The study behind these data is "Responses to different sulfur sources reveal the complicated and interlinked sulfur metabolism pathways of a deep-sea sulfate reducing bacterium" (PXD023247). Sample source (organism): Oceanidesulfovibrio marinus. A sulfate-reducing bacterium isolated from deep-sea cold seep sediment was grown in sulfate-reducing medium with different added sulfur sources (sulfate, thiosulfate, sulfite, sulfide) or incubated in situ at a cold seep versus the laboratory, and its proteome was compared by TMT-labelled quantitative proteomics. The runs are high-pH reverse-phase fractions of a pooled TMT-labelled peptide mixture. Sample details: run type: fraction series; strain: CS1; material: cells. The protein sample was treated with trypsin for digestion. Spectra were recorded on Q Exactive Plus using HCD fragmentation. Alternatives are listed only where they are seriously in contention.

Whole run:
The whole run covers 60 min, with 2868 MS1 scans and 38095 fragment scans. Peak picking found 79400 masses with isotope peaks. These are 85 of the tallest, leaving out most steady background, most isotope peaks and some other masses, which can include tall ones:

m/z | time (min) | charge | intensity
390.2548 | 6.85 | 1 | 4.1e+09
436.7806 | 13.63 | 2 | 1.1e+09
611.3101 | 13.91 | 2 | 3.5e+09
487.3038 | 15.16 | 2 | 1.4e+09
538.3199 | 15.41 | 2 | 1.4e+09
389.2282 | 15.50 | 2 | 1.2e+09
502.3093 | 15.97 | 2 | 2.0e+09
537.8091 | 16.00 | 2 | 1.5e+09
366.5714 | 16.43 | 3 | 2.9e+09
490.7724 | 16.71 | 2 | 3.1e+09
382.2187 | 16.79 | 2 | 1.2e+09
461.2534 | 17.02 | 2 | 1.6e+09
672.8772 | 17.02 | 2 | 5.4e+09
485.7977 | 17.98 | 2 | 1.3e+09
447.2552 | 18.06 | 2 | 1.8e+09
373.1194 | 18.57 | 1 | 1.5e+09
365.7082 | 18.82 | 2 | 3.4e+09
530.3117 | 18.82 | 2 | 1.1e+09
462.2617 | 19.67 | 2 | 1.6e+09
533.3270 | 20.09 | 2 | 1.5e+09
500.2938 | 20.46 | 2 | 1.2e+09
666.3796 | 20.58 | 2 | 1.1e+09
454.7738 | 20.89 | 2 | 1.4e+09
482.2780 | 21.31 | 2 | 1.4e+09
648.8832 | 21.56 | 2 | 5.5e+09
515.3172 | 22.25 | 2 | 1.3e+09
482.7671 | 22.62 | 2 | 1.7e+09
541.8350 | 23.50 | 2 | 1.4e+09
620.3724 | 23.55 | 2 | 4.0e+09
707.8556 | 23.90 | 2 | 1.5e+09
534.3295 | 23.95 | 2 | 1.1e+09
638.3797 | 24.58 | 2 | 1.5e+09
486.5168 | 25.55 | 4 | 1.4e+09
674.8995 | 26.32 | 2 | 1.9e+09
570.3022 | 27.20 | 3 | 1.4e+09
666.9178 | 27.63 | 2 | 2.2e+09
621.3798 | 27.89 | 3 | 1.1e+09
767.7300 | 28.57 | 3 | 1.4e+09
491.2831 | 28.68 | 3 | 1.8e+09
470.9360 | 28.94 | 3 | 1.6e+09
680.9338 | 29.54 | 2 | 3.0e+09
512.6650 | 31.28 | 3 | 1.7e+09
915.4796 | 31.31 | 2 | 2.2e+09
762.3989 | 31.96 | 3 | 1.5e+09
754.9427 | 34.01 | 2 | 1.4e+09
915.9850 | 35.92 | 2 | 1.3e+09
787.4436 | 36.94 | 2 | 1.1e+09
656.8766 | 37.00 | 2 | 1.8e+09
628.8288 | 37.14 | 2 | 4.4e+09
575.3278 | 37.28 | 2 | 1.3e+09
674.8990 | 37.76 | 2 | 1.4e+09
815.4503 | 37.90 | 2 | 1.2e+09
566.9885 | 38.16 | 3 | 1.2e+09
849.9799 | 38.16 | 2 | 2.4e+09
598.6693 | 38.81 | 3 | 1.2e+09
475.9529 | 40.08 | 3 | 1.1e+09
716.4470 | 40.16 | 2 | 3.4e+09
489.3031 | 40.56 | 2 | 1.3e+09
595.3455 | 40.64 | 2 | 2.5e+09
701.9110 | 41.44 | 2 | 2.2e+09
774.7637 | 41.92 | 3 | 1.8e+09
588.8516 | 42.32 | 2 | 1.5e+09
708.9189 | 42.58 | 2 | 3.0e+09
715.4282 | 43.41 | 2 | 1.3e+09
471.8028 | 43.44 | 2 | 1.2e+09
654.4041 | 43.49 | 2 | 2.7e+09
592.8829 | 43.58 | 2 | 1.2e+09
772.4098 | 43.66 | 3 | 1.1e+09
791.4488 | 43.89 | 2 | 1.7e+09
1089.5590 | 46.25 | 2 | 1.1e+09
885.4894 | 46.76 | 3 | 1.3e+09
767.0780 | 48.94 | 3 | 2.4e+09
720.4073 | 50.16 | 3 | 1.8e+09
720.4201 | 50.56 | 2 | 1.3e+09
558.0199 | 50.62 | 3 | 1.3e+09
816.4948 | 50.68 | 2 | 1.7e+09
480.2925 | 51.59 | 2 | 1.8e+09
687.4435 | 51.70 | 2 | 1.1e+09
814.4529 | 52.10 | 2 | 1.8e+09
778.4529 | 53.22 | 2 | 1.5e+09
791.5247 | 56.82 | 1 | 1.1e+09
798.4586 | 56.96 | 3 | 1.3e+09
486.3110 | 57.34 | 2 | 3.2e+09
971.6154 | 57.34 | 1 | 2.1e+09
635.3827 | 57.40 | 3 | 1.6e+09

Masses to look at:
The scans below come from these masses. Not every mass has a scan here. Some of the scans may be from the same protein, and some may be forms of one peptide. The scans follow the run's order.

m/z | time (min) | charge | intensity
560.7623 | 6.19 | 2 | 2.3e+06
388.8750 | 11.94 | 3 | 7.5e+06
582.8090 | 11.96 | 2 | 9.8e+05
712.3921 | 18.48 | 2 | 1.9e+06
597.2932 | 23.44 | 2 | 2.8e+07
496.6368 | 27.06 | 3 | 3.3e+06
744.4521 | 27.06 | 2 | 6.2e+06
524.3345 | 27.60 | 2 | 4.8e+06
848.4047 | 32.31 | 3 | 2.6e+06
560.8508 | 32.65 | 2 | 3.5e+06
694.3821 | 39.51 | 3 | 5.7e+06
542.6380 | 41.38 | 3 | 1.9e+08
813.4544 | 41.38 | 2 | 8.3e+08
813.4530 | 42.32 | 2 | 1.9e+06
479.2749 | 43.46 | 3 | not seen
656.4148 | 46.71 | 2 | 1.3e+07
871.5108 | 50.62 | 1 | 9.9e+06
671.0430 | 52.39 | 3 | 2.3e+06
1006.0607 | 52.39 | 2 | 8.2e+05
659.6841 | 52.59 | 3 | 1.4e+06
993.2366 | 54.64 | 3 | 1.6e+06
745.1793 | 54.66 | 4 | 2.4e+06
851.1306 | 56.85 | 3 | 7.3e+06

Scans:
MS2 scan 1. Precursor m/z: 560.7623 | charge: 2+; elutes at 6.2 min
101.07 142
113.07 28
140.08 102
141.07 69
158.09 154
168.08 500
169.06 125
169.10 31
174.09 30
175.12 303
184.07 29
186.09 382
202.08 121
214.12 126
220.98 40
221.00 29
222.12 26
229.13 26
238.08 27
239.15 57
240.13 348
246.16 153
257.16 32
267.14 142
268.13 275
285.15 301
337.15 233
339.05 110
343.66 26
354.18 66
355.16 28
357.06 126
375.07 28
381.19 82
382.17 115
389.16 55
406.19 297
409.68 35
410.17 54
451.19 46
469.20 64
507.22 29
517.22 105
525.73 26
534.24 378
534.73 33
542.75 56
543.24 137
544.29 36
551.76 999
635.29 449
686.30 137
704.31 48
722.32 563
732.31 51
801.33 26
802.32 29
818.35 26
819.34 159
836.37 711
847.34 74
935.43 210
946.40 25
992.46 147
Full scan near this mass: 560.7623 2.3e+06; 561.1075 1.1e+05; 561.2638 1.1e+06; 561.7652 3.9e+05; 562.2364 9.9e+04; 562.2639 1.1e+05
Possible peptides:
1) QGVNSTQC[Carbamidomethyl]AR [99%]
Source protein: Molybdopterin oxidoreductase (E8L03_03125, A0ABX6NBL4)
Ions assigned:
mz,ion
101.07,a1
158.09,a2
168.08,b2-H2O
169.06,b2-NH3
174.09,internal NS-CO
175.12,y1
184.07,internal NS-H2O
186.09,b2
202.08,internal NS
214.12,internal VN
229.13,y2-NH3
246.16,y2
257.16,a3
267.14,b3-H2O
268.13,b3-NH3
285.15,b3
381.19,b4-H2O
382.17,b4-NH3
389.16,y3-NH3
406.19,y3
409.68,y7-H2O 2+
410.17,y7-NH3 2+
469.20,b5-NH3
517.22,y4-NH3
534.24,y4
551.76,prec-H2O 2+
635.29,y5
704.31,y6-H2O
722.32,y6
818.35,y7-H2O
819.34,y7-NH3
836.37,y7
935.43,y8
946.40,b9
992.46,y9

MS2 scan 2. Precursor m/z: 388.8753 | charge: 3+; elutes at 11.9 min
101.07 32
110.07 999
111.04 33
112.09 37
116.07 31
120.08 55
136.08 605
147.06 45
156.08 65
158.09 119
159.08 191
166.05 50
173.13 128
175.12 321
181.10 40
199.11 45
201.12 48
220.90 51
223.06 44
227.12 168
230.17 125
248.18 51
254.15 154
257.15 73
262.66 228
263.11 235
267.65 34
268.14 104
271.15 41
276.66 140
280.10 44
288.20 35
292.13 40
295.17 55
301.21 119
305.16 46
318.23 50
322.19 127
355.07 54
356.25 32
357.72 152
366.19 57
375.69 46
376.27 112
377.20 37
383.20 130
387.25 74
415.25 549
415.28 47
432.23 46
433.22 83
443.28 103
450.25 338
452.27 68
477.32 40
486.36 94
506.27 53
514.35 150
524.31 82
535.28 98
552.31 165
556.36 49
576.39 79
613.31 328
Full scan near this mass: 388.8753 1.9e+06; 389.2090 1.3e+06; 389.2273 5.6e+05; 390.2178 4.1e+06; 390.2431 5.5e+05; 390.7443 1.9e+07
Possible peptides:
1) [TMT6plex]-ANHYQFR [99%]
Source protein: Leucine-binding protein domain-containing protein (DQK91_05260, A0A6P1ZKE0)
Ions assigned:
mz,ion
101.07,immonium Q
110.07,immonium H
112.09,immonium R-NH3
120.08,immonium F
136.08,immonium Y
158.09,y1-NH3
175.12,y1
230.17,tag ion
267.65,b3-H2O 2+
268.14,b3-NH3 2+
276.66,b3 2+
292.13,internal YQ
301.21,b1
305.16,y2-NH3
322.19,y2
375.69,y5 2+
383.20,prec-NH3 3+
387.25,a2
415.25,b2
432.23,y3-H2O
433.22,y3-NH3
450.25,y3
524.31,a3
535.28,b3-NH3
552.31,b3
613.31,y4

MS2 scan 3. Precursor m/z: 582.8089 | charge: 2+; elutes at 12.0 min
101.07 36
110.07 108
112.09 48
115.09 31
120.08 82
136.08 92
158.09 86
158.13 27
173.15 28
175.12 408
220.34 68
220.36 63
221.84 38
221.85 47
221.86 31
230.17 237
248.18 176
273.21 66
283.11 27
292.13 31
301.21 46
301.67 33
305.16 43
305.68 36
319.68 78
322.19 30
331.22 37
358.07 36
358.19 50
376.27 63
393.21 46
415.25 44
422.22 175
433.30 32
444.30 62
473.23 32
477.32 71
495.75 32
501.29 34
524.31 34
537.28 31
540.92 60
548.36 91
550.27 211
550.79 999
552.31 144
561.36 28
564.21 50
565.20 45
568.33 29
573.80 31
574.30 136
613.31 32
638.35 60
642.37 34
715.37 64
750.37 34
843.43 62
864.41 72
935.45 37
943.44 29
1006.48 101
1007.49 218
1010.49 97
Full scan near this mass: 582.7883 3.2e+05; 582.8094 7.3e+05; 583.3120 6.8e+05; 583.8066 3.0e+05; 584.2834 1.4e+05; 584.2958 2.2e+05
The same neutral mass as scan 2, in a different charge state and at about the same time. The peaks in common include that scan's b1, b2, b3, y1, y2 and y4.
Possible peptides:
1) [TMT6plex]-ANHYQFR [99%]
Source protein: Leucine-binding protein domain-containing protein (DQK91_05260, A0A6P1ZKE0)
Ions assigned:
mz,ion
101.07,immonium Q
110.07,immonium H
112.09,immonium R-NH3
120.08,immonium F
136.08,immonium Y
158.09,y1-NH3
175.12,y1
230.17,tag ion
273.21,a1
301.21,b1
305.16,y2-NH3
322.19,y2
358.19,b4 2+
415.25,b2
422.22,b5 2+
495.75,b6 2+
524.31,a3
552.31,b3
573.80,prec-H2O 2+
574.30,prec-NH3 2+
613.31,y4
715.37,b4
750.37,y5
843.43,b5
864.41,y6

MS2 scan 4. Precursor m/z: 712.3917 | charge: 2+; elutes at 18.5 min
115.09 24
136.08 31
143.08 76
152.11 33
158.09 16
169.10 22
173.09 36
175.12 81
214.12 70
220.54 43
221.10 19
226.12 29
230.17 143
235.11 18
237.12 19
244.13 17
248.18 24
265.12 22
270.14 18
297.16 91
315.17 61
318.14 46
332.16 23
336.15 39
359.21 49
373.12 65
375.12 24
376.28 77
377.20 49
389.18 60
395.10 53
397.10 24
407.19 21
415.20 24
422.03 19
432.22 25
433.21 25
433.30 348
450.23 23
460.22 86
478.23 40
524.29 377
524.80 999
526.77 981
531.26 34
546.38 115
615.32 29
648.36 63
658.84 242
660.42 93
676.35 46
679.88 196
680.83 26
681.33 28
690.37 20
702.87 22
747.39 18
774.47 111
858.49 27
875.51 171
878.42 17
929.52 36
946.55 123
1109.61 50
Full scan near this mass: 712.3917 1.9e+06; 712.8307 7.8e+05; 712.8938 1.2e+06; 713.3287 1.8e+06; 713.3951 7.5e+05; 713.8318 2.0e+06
Possible peptides:
1) AAATYATNNLGK[TMT6plex] [99%]
Source protein: Leucine-binding protein domain-containing protein (DQK91_05260, A0A6P1ZKE0)
Ions assigned:
mz,ion
115.09,a2
136.08,immonium Y
143.08,b2
214.12,b3
226.12,internal AAT-H2O
230.17,tag ion
244.13,internal AAT
297.16,b4-H2O
315.17,b4
318.14,internal ATY-H2O
336.15,internal ATY
376.28,y1
407.19,internal AATY
433.30,y2
450.23,a5
460.22,b5-H2O
478.23,b5
531.26,b6-H2O
546.38,y3
660.42,y4
774.47,y5
858.49,y6-NH3
875.51,y6
929.52,y7-NH3
946.55,y7
1109.61,y8

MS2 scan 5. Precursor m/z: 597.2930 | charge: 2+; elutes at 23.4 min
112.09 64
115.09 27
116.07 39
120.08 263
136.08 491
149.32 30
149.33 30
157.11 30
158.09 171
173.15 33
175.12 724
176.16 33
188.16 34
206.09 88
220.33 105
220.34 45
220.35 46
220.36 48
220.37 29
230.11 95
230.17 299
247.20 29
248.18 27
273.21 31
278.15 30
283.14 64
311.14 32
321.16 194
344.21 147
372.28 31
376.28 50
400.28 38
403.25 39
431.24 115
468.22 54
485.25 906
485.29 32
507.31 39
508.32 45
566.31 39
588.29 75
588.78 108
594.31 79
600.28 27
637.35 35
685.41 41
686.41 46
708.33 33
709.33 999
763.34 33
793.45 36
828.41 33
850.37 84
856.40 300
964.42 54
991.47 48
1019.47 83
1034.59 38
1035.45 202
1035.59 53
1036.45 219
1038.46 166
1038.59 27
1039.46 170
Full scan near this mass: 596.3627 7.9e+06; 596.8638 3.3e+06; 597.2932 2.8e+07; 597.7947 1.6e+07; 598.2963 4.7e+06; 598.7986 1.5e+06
Possible peptides:
1) [TMT6plex]-NSYDFYR [99%]
Source protein: Molybdopterin oxidoreductase (E8L03_03125, A0ABX6NBL4)
Ions assigned:
mz,ion
112.09,immonium R-NH3
120.08,immonium F
136.08,immonium Y
157.11,y1-H2O
158.09,y1-NH3
175.12,y1
230.17,tag ion
283.14,internal FY-CO
311.14,internal FY
321.16,y2-NH3
344.21,b1
403.25,a2
431.24,b2
468.22,y3-NH3
485.25,y3
566.31,a3
588.29,prec-H2O 2+
588.78,prec-NH3 2+
594.31,b3
600.28,y4
709.33,b4
763.34,y5
828.41,a5
850.37,y6
856.40,b5
991.47,a6
1019.47,b6

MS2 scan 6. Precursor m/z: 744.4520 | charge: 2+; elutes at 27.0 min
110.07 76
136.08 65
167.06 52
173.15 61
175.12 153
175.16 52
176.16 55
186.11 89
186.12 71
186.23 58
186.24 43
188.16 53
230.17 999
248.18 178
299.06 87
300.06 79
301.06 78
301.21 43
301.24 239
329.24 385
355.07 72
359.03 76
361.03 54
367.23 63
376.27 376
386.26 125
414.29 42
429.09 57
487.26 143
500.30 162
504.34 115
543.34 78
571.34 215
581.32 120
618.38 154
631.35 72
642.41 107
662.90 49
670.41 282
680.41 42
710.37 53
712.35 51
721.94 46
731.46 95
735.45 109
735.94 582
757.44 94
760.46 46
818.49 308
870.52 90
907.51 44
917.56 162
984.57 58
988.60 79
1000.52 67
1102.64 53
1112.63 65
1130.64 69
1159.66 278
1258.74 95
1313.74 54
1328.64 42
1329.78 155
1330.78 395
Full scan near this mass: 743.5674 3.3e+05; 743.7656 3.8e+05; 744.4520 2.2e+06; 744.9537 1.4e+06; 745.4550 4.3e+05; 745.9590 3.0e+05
Possible peptides:
1) [TMT6plex]-VGNAVSLNQK[TMT6plex] [99%]
Source protein: Thiol peroxidase (E8L03_05080, A0ABX6NCN0)
Ions assigned:
mz,ion
230.17,tag ion
301.24,a1
329.24,b1
376.27,y1
386.26,b2
500.30,b3
504.34,y2
543.34,a4
571.34,b4
618.38,y3
642.41,a5
670.41,b5
731.46,y4
735.45,prec-H2O 2+
735.94,prec-NH3 2+
757.44,b6
818.49,y5
870.52,b7
917.56,y6
984.57,b8
988.60,y7
1102.64,y8
1112.63,b9
1159.66,y9

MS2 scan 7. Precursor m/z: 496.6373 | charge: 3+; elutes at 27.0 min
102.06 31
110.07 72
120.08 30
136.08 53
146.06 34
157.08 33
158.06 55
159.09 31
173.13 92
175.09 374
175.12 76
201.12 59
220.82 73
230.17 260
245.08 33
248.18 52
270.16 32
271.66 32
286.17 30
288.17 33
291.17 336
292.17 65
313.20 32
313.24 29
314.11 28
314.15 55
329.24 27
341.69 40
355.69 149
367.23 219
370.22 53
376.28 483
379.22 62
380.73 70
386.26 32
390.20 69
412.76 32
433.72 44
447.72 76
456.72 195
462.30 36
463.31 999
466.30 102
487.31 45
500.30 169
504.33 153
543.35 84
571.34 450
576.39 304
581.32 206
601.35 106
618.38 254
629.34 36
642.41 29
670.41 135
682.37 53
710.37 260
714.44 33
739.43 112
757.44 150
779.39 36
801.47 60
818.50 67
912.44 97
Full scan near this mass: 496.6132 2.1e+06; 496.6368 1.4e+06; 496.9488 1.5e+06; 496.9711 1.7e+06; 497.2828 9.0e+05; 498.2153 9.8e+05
Same neutral mass as scan 6, in a different charge state and at about the same time. The peaks in common include that scan's b3, b4, b5, b6, y1, y2, y3 and y5.
Possible peptides:
1) [TMT6plex]-VGNAVSLNQK[TMT6plex] [99%]
Source protein: Thiol peroxidase (E8L03_05080, A0ABX6NCN0)
Ions assigned:
mz,ion
230.17,tag ion
329.24,b1
376.28,y1
386.26,b2
487.31,y2-NH3
500.30,b3
504.33,y2
543.35,a4
571.34,b4
601.35,y3-NH3
618.38,y3
642.41,a5
670.41,b5
714.44,y4-NH3
739.43,b6-H2O
757.44,b6
801.47,y5-NH3
818.50,y5

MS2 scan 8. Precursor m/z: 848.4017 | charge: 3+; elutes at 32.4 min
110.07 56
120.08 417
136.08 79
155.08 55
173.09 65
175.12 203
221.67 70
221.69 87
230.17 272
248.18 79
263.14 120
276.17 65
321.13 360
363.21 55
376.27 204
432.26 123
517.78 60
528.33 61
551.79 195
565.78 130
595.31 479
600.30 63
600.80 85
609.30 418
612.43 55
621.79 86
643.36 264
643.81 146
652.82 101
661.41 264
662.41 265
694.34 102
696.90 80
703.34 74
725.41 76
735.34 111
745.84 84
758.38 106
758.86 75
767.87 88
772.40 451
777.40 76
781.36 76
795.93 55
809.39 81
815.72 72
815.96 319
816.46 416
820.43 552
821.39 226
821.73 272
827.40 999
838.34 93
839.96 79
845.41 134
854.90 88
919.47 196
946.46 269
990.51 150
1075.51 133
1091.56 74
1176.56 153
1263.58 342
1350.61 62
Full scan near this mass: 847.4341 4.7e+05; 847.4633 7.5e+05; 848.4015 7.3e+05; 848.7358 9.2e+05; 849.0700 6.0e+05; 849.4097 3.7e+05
Possible peptides: unknown

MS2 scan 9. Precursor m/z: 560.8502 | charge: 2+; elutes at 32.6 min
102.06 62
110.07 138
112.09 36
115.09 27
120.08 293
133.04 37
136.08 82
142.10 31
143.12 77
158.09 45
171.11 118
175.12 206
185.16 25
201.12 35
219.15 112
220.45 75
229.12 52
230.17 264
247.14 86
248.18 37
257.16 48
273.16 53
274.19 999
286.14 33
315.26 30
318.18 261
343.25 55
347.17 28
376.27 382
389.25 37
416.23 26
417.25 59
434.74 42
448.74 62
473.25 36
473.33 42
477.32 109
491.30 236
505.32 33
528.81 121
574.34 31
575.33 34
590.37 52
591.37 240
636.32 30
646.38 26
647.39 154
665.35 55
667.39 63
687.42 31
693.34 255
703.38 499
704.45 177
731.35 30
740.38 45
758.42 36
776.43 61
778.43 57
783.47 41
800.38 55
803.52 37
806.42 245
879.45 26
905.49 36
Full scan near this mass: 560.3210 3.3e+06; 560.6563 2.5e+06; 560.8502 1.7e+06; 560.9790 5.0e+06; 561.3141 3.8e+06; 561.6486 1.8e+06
Possible peptides:
1) AVFVINTK[TMT6plex] [99%]
Source protein: Thiol peroxidase (E8L03_05080, A0ABX6NCN0)
Ions assigned:
mz,ion
120.08,immonium F
143.12,a2
171.11,b2
230.17,tag ion
318.18,b3
376.27,y1
389.25,a4
417.25,b4
477.32,y2
574.34,y3-NH3
591.37,y3
687.42,y4-NH3
704.45,y4
803.52,y5

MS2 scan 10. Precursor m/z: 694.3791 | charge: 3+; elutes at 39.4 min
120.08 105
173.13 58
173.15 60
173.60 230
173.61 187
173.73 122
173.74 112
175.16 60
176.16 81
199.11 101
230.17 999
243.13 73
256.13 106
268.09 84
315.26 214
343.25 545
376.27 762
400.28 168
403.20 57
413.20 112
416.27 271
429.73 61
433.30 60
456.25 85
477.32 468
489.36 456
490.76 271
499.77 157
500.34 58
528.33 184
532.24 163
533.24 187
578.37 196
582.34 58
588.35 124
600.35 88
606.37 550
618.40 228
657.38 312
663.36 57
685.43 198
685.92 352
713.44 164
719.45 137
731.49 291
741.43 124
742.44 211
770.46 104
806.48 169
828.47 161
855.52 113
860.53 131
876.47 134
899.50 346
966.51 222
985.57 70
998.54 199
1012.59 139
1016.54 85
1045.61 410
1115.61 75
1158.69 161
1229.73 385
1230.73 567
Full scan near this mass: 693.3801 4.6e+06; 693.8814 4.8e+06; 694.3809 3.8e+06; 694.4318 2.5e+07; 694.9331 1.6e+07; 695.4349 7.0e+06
Possible peptides:
1) [TMT6plex]-SVPSLDTSVC[Carbamidomethyl]SIETK[TMT6plex] [90%]
2) [TMT6plex]-SVPSLDTSVC[Carbamidomethyl]SLETK[TMT6plex] [5%]
Source protein: Thiol peroxidase (E8L03_05080, A0ABX6NCN0)
Ions assigned (best match):
mz,ion
230.17,tag ion
376.27,y1
413.20,internal PSLD
416.27,b2
477.32,y2
582.34,b4-H2O
588.35,y3-H2O
600.35,b4
606.37,y3
713.44,b5
719.45,y4
806.48,y5
828.47,b6
966.51,y6
998.54,b8-H2O
1016.54,b8
1115.61,b9

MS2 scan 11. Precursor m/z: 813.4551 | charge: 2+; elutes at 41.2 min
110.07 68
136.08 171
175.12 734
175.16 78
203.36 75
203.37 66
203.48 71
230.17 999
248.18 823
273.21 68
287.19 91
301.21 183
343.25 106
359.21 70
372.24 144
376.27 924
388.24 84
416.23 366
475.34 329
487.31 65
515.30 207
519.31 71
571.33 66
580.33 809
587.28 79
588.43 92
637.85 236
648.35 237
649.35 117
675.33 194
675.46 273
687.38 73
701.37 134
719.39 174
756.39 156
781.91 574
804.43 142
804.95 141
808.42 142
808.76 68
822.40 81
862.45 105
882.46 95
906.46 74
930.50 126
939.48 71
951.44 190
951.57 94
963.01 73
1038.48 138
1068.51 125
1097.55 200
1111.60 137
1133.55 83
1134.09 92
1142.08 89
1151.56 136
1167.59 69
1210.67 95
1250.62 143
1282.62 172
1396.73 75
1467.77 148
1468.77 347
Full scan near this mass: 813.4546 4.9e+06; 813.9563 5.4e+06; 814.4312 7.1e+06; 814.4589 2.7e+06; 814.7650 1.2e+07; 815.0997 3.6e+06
Possible peptides:
1) [TMT6plex]-GEVC[Carbamidomethyl]FESIVK[TMT6plex] [99%]
Source protein: Thiol peroxidase (E8L03_05080, A0ABX6NCN0)
Ions assigned:
mz,ion
230.17,tag ion
287.19,b1
376.27,y1
388.24,a2
416.23,b2
475.34,y2
487.31,a3
515.30,b3
588.43,y3
675.33,b4
675.46,y4
822.40,b5
951.44,b6
951.57,y6
1038.48,b7
1111.60,y7
1133.55,b8-H2O
1151.56,b8
1210.67,y8
1250.62,b9

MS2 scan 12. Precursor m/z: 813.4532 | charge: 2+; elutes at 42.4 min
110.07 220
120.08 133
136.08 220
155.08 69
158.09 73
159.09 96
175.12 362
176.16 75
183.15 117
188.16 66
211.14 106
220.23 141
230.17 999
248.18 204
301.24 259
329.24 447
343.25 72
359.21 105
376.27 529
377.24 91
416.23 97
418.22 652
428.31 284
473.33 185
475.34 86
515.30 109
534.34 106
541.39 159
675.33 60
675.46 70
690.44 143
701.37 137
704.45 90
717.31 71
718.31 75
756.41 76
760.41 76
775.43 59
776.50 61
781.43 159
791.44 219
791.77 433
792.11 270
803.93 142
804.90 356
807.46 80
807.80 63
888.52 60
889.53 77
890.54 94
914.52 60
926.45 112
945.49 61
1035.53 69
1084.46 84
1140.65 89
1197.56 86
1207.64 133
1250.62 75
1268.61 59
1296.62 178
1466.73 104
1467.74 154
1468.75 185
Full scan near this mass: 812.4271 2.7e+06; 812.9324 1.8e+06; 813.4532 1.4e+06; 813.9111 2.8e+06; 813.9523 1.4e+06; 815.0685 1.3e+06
The same precursor as scan 11. Recurring here: scan 11's b2, b3, b4, b9, y1, y2 and y4.
Possible peptides:
1) [TMT6plex]-GEVC[Carbamidomethyl]FESIVK[TMT6plex] [90%]
Source protein: Thiol peroxidase (E8L03_05080, A0ABX6NCN0)
Ions assigned:
mz,ion
120.08,immonium F
230.17,tag ion
376.27,y1
416.23,b2
475.34,y2
515.30,b3
675.33,b4
675.46,y4
1250.62,b9

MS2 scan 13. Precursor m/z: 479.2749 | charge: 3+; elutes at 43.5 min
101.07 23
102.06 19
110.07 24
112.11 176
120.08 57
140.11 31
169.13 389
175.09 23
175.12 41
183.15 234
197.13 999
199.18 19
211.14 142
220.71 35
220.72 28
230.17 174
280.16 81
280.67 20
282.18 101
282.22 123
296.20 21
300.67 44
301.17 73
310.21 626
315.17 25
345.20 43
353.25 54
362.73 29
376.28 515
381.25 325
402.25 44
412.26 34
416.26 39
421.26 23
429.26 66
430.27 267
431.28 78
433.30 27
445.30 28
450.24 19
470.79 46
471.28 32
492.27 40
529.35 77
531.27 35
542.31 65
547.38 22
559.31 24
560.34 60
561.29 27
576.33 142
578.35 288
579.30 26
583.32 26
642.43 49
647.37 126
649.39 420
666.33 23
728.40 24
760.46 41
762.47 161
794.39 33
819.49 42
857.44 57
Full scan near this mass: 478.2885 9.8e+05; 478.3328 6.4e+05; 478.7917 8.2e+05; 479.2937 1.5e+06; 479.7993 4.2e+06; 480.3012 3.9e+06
Possible peptides:
1) [TMT6plex]-DFSSQLLQIR [90%]
Source protein: Leucine-binding protein domain-containing protein (DQK91_05260, A0A6P1ZKE0)
Ions assigned:
mz,ion
101.07,immonium Q
120.08,immonium F
175.12,y1
230.17,tag ion
345.20,b1
416.26,y3
492.27,b2
529.35,y4
561.29,b3-H2O
579.30,b3
642.43,y5
666.33,b4
794.39,b5

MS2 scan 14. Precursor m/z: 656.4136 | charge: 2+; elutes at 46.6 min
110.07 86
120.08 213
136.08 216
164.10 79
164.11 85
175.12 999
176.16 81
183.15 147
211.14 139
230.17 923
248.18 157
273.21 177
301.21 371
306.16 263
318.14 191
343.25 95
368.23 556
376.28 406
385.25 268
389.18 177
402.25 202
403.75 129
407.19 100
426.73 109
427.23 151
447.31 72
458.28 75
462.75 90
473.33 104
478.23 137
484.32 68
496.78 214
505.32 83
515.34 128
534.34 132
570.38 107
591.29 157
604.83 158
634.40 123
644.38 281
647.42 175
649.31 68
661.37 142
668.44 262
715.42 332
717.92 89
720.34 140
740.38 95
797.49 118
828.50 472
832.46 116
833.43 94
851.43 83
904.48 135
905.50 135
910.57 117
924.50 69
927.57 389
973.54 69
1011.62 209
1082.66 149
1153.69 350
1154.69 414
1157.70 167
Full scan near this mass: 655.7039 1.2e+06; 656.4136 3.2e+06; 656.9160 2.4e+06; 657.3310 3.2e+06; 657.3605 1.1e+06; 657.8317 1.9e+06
Possible peptides:
1) [TMT6plex]-ATIEALVPIR [99%]
Source protein: Methyltransferase type 11 domain-containing protein (DQK91_05075, A0A6P1ZJY4)
Ions assigned:
mz,ion
175.12,y1
183.15,internal PI-CO
211.14,internal PI
230.17,tag ion
273.21,a1
301.21,b1
368.23,y3-NH3
385.25,y3
402.25,b2
484.32,y4
515.34,b3
644.38,b4
668.44,y6
715.42,b5
797.49,y7
828.50,b6
910.57,y8
927.57,b7
1011.62,y9

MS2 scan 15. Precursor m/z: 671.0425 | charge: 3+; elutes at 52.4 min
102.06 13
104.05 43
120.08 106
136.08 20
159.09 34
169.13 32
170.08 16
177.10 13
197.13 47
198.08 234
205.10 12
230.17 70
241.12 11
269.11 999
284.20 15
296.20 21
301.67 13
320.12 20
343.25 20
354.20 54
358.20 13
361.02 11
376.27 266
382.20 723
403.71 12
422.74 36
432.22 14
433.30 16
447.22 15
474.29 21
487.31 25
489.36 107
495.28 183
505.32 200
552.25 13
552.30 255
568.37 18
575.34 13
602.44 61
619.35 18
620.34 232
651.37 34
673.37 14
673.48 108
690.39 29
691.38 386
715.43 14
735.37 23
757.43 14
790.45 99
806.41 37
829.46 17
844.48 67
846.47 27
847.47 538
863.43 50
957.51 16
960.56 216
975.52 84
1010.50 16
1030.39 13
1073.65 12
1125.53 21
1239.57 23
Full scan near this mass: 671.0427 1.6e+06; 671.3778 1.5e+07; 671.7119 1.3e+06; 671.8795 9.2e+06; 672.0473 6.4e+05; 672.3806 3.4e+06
Possible peptides:
1) [TMT6plex]-MITC[Carbamidomethyl]AGFDNVALLK[TMT6plex] [99%]
Source protein: Leucine-binding protein domain-containing protein (DQK91_05260, A0A6P1ZKE0)
Ions assigned:
mz,ion
104.05,immonium M
120.08,immonium F
230.17,tag ion
376.27,y1
474.29,b2
489.36,y2
575.34,b3
602.44,y3
673.48,y4
735.37,b4
806.41,b5
863.43,b6
1010.50,b7
1125.53,b8
1239.57,b9

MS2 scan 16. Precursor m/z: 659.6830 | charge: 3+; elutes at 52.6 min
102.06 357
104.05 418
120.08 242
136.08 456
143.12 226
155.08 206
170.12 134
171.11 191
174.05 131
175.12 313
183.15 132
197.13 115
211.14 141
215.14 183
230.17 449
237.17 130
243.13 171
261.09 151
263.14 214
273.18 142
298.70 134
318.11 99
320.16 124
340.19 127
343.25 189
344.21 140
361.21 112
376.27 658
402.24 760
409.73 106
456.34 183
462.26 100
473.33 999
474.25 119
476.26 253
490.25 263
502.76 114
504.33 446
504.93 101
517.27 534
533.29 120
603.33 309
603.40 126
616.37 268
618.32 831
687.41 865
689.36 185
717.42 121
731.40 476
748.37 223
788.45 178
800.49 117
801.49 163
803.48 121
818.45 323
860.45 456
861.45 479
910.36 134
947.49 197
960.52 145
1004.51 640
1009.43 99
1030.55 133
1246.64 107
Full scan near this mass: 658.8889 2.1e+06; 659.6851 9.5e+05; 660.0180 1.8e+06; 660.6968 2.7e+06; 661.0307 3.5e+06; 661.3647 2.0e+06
Possible peptides:
1) [TMT6plex]-LIC[Carbamidomethyl]AMEGLEITN[Deamidated]NLR [98%]
Source protein: Leucine-binding protein domain-containing protein (DQK91_05260, A0A6P1ZKE0)
Ions assigned:
mz,ion
102.06,immonium E
104.05,immonium M
175.12,y1
230.17,tag ion
318.11,internal MEG
343.25,b1
402.24,y3
456.34,b2
517.27,y4
616.37,b3
618.32,y5
687.41,b4
731.40,y6
818.45,b5
860.45,y7
861.45,y7 isotope
947.49,b6
1004.51,b7
1030.55,y9
1246.64,b9

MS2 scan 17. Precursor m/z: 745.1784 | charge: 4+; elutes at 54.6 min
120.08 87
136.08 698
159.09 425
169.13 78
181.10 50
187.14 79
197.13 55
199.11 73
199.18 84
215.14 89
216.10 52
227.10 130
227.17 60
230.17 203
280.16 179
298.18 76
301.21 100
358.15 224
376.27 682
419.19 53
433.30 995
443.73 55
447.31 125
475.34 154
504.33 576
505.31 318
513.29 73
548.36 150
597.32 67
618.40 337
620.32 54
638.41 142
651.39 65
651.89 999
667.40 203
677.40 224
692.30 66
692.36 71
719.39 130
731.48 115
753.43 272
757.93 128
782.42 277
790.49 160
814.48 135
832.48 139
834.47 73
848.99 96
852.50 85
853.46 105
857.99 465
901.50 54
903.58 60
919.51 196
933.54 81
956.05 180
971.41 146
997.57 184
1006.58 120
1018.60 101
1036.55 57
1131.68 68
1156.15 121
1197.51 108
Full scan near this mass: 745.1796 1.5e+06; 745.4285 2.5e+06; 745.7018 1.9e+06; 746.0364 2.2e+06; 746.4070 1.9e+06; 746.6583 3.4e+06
Possible peptides:
1) [TMT6plex]-APDFTALK[TMT6plex]PDLSPVTLADYAGK[TMT6plex] [99%]
Source protein: Thiol peroxidase (E8L03_05080, A0ABX6NCN0)
Ions assigned:
mz,ion
120.08,immonium F
136.08,immonium Y
169.13,internal PV-CO
187.14,internal TL-CO
197.13,internal PV
215.14,internal TL
230.17,tag ion
280.16,internal LSP-H2O
298.18,internal LSP
301.21,b1
376.27,y1
433.30,y2
504.33,y3
513.29,b3
597.32,internal PVTLAD
651.89,b8 2+
667.40,y4
757.93,b10 2+
782.42,y5
814.48,b11 2+
848.99,b12-H2O 2+
853.46,y6
857.99,b12 2+
956.05,b14 2+
997.57,b15-H2O 2+
1006.58,b15 2+
1156.15,b18 2+

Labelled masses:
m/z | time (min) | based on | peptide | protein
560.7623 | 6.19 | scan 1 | QGVNSTQC[Carbamidomethyl]AR | Molybdopterin oxidoreductase (A0ABX6NBL4)
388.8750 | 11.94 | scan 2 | [TMT6plex]-ANHYQFR | Leucine-binding protein domain-containing protein (A0A6P1ZKE0)
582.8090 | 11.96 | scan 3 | [TMT6plex]-ANHYQFR | Leucine-binding protein domain-containing protein (A0A6P1ZKE0)
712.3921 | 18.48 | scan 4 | AAATYATNNLGK[TMT6plex] | Leucine-binding protein domain-containing protein (A0A6P1ZKE0)
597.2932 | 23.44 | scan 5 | [TMT6plex]-NSYDFYR | Molybdopterin oxidoreductase (A0ABX6NBL4)
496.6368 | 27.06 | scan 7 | [TMT6plex]-VGNAVSLNQK[TMT6plex] | Thiol peroxidase (A0ABX6NCN0)
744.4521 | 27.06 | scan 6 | [TMT6plex]-VGNAVSLNQK[TMT6plex] | Thiol peroxidase (A0ABX6NCN0)
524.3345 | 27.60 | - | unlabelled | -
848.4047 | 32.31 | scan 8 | unlabelled | -
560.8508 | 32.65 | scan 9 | AVFVINTK[TMT6plex] | Thiol peroxidase (A0ABX6NCN0)
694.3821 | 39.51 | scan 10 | [TMT6plex]-SVPSLDTSVC[Carbamidomethyl]SIETK[TMT6plex] | Thiol peroxidase (A0ABX6NCN0)
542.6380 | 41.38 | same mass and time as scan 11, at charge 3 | [TMT6plex]-GEVC[Carbamidomethyl]FESIVK[TMT6plex] | Thiol peroxidase (A0ABX6NCN0)
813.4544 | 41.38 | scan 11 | [TMT6plex]-GEVC[Carbamidomethyl]FESIVK[TMT6plex] | Thiol peroxidase (A0ABX6NCN0)
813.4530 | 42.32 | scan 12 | [TMT6plex]-GEVC[Carbamidomethyl]FESIVK[TMT6plex] | Thiol peroxidase (A0ABX6NCN0)
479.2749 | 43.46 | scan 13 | [TMT6plex]-DFSSQLLQIR | Leucine-binding protein domain-containing protein (A0A6P1ZKE0)
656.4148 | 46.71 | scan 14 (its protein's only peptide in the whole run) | [TMT6plex]-ATIEALVPIR | Methyltransferase type 11 domain-containing protein (A0A6P1ZJY4) (rests on one peptide)
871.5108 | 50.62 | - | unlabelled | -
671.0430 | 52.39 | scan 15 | [TMT6plex]-MITC[Carbamidomethyl]AGFDNVALLK[TMT6plex] | Leucine-binding protein domain-containing protein (A0A6P1ZKE0)
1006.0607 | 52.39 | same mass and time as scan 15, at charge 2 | [TMT6plex]-MITC[Carbamidomethyl]AGFDNVALLK[TMT6plex] | Leucine-binding protein domain-containing protein (A0A6P1ZKE0)
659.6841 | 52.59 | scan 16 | [TMT6plex]-LIC[Carbamidomethyl]AMEGLEITN[Deamidated]NLR | Leucine-binding protein domain-containing protein (A0A6P1ZKE0)
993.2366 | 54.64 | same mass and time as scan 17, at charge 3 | [TMT6plex]-APDFTALK[TMT6plex]PDLSPVTLADYAGK[TMT6plex] | Thiol peroxidase (A0ABX6NCN0)
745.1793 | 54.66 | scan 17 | [TMT6plex]-APDFTALK[TMT6plex]PDLSPVTLADYAGK[TMT6plex] | Thiol peroxidase (A0ABX6NCN0)
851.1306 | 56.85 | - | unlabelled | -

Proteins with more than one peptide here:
- Scans 1 and 5: 2 peptides of Molybdopterin oxidoreductase (E8L03_03125, A0ABX6NBL4). These scans cover residues 295-304 and 491-497 of its 732 residues.
- Scans 2, 3, 4, 13, 15 and 16: 5 peptides of Leucine-binding protein domain-containing protein (DQK91_05260, A0A6P1ZKE0). These scans cover residues 163-169, 180-191, 233-242, 250-263 and 359-373 of its 433 residues.
- Scans 6, 7, 9, 10, 11, 12 and 17: 5 peptides of Thiol peroxidase (E8L03_05080, A0ABX6NCN0). These scans cover residues 18-49, 55-69 and 135-152 of its 171 residues.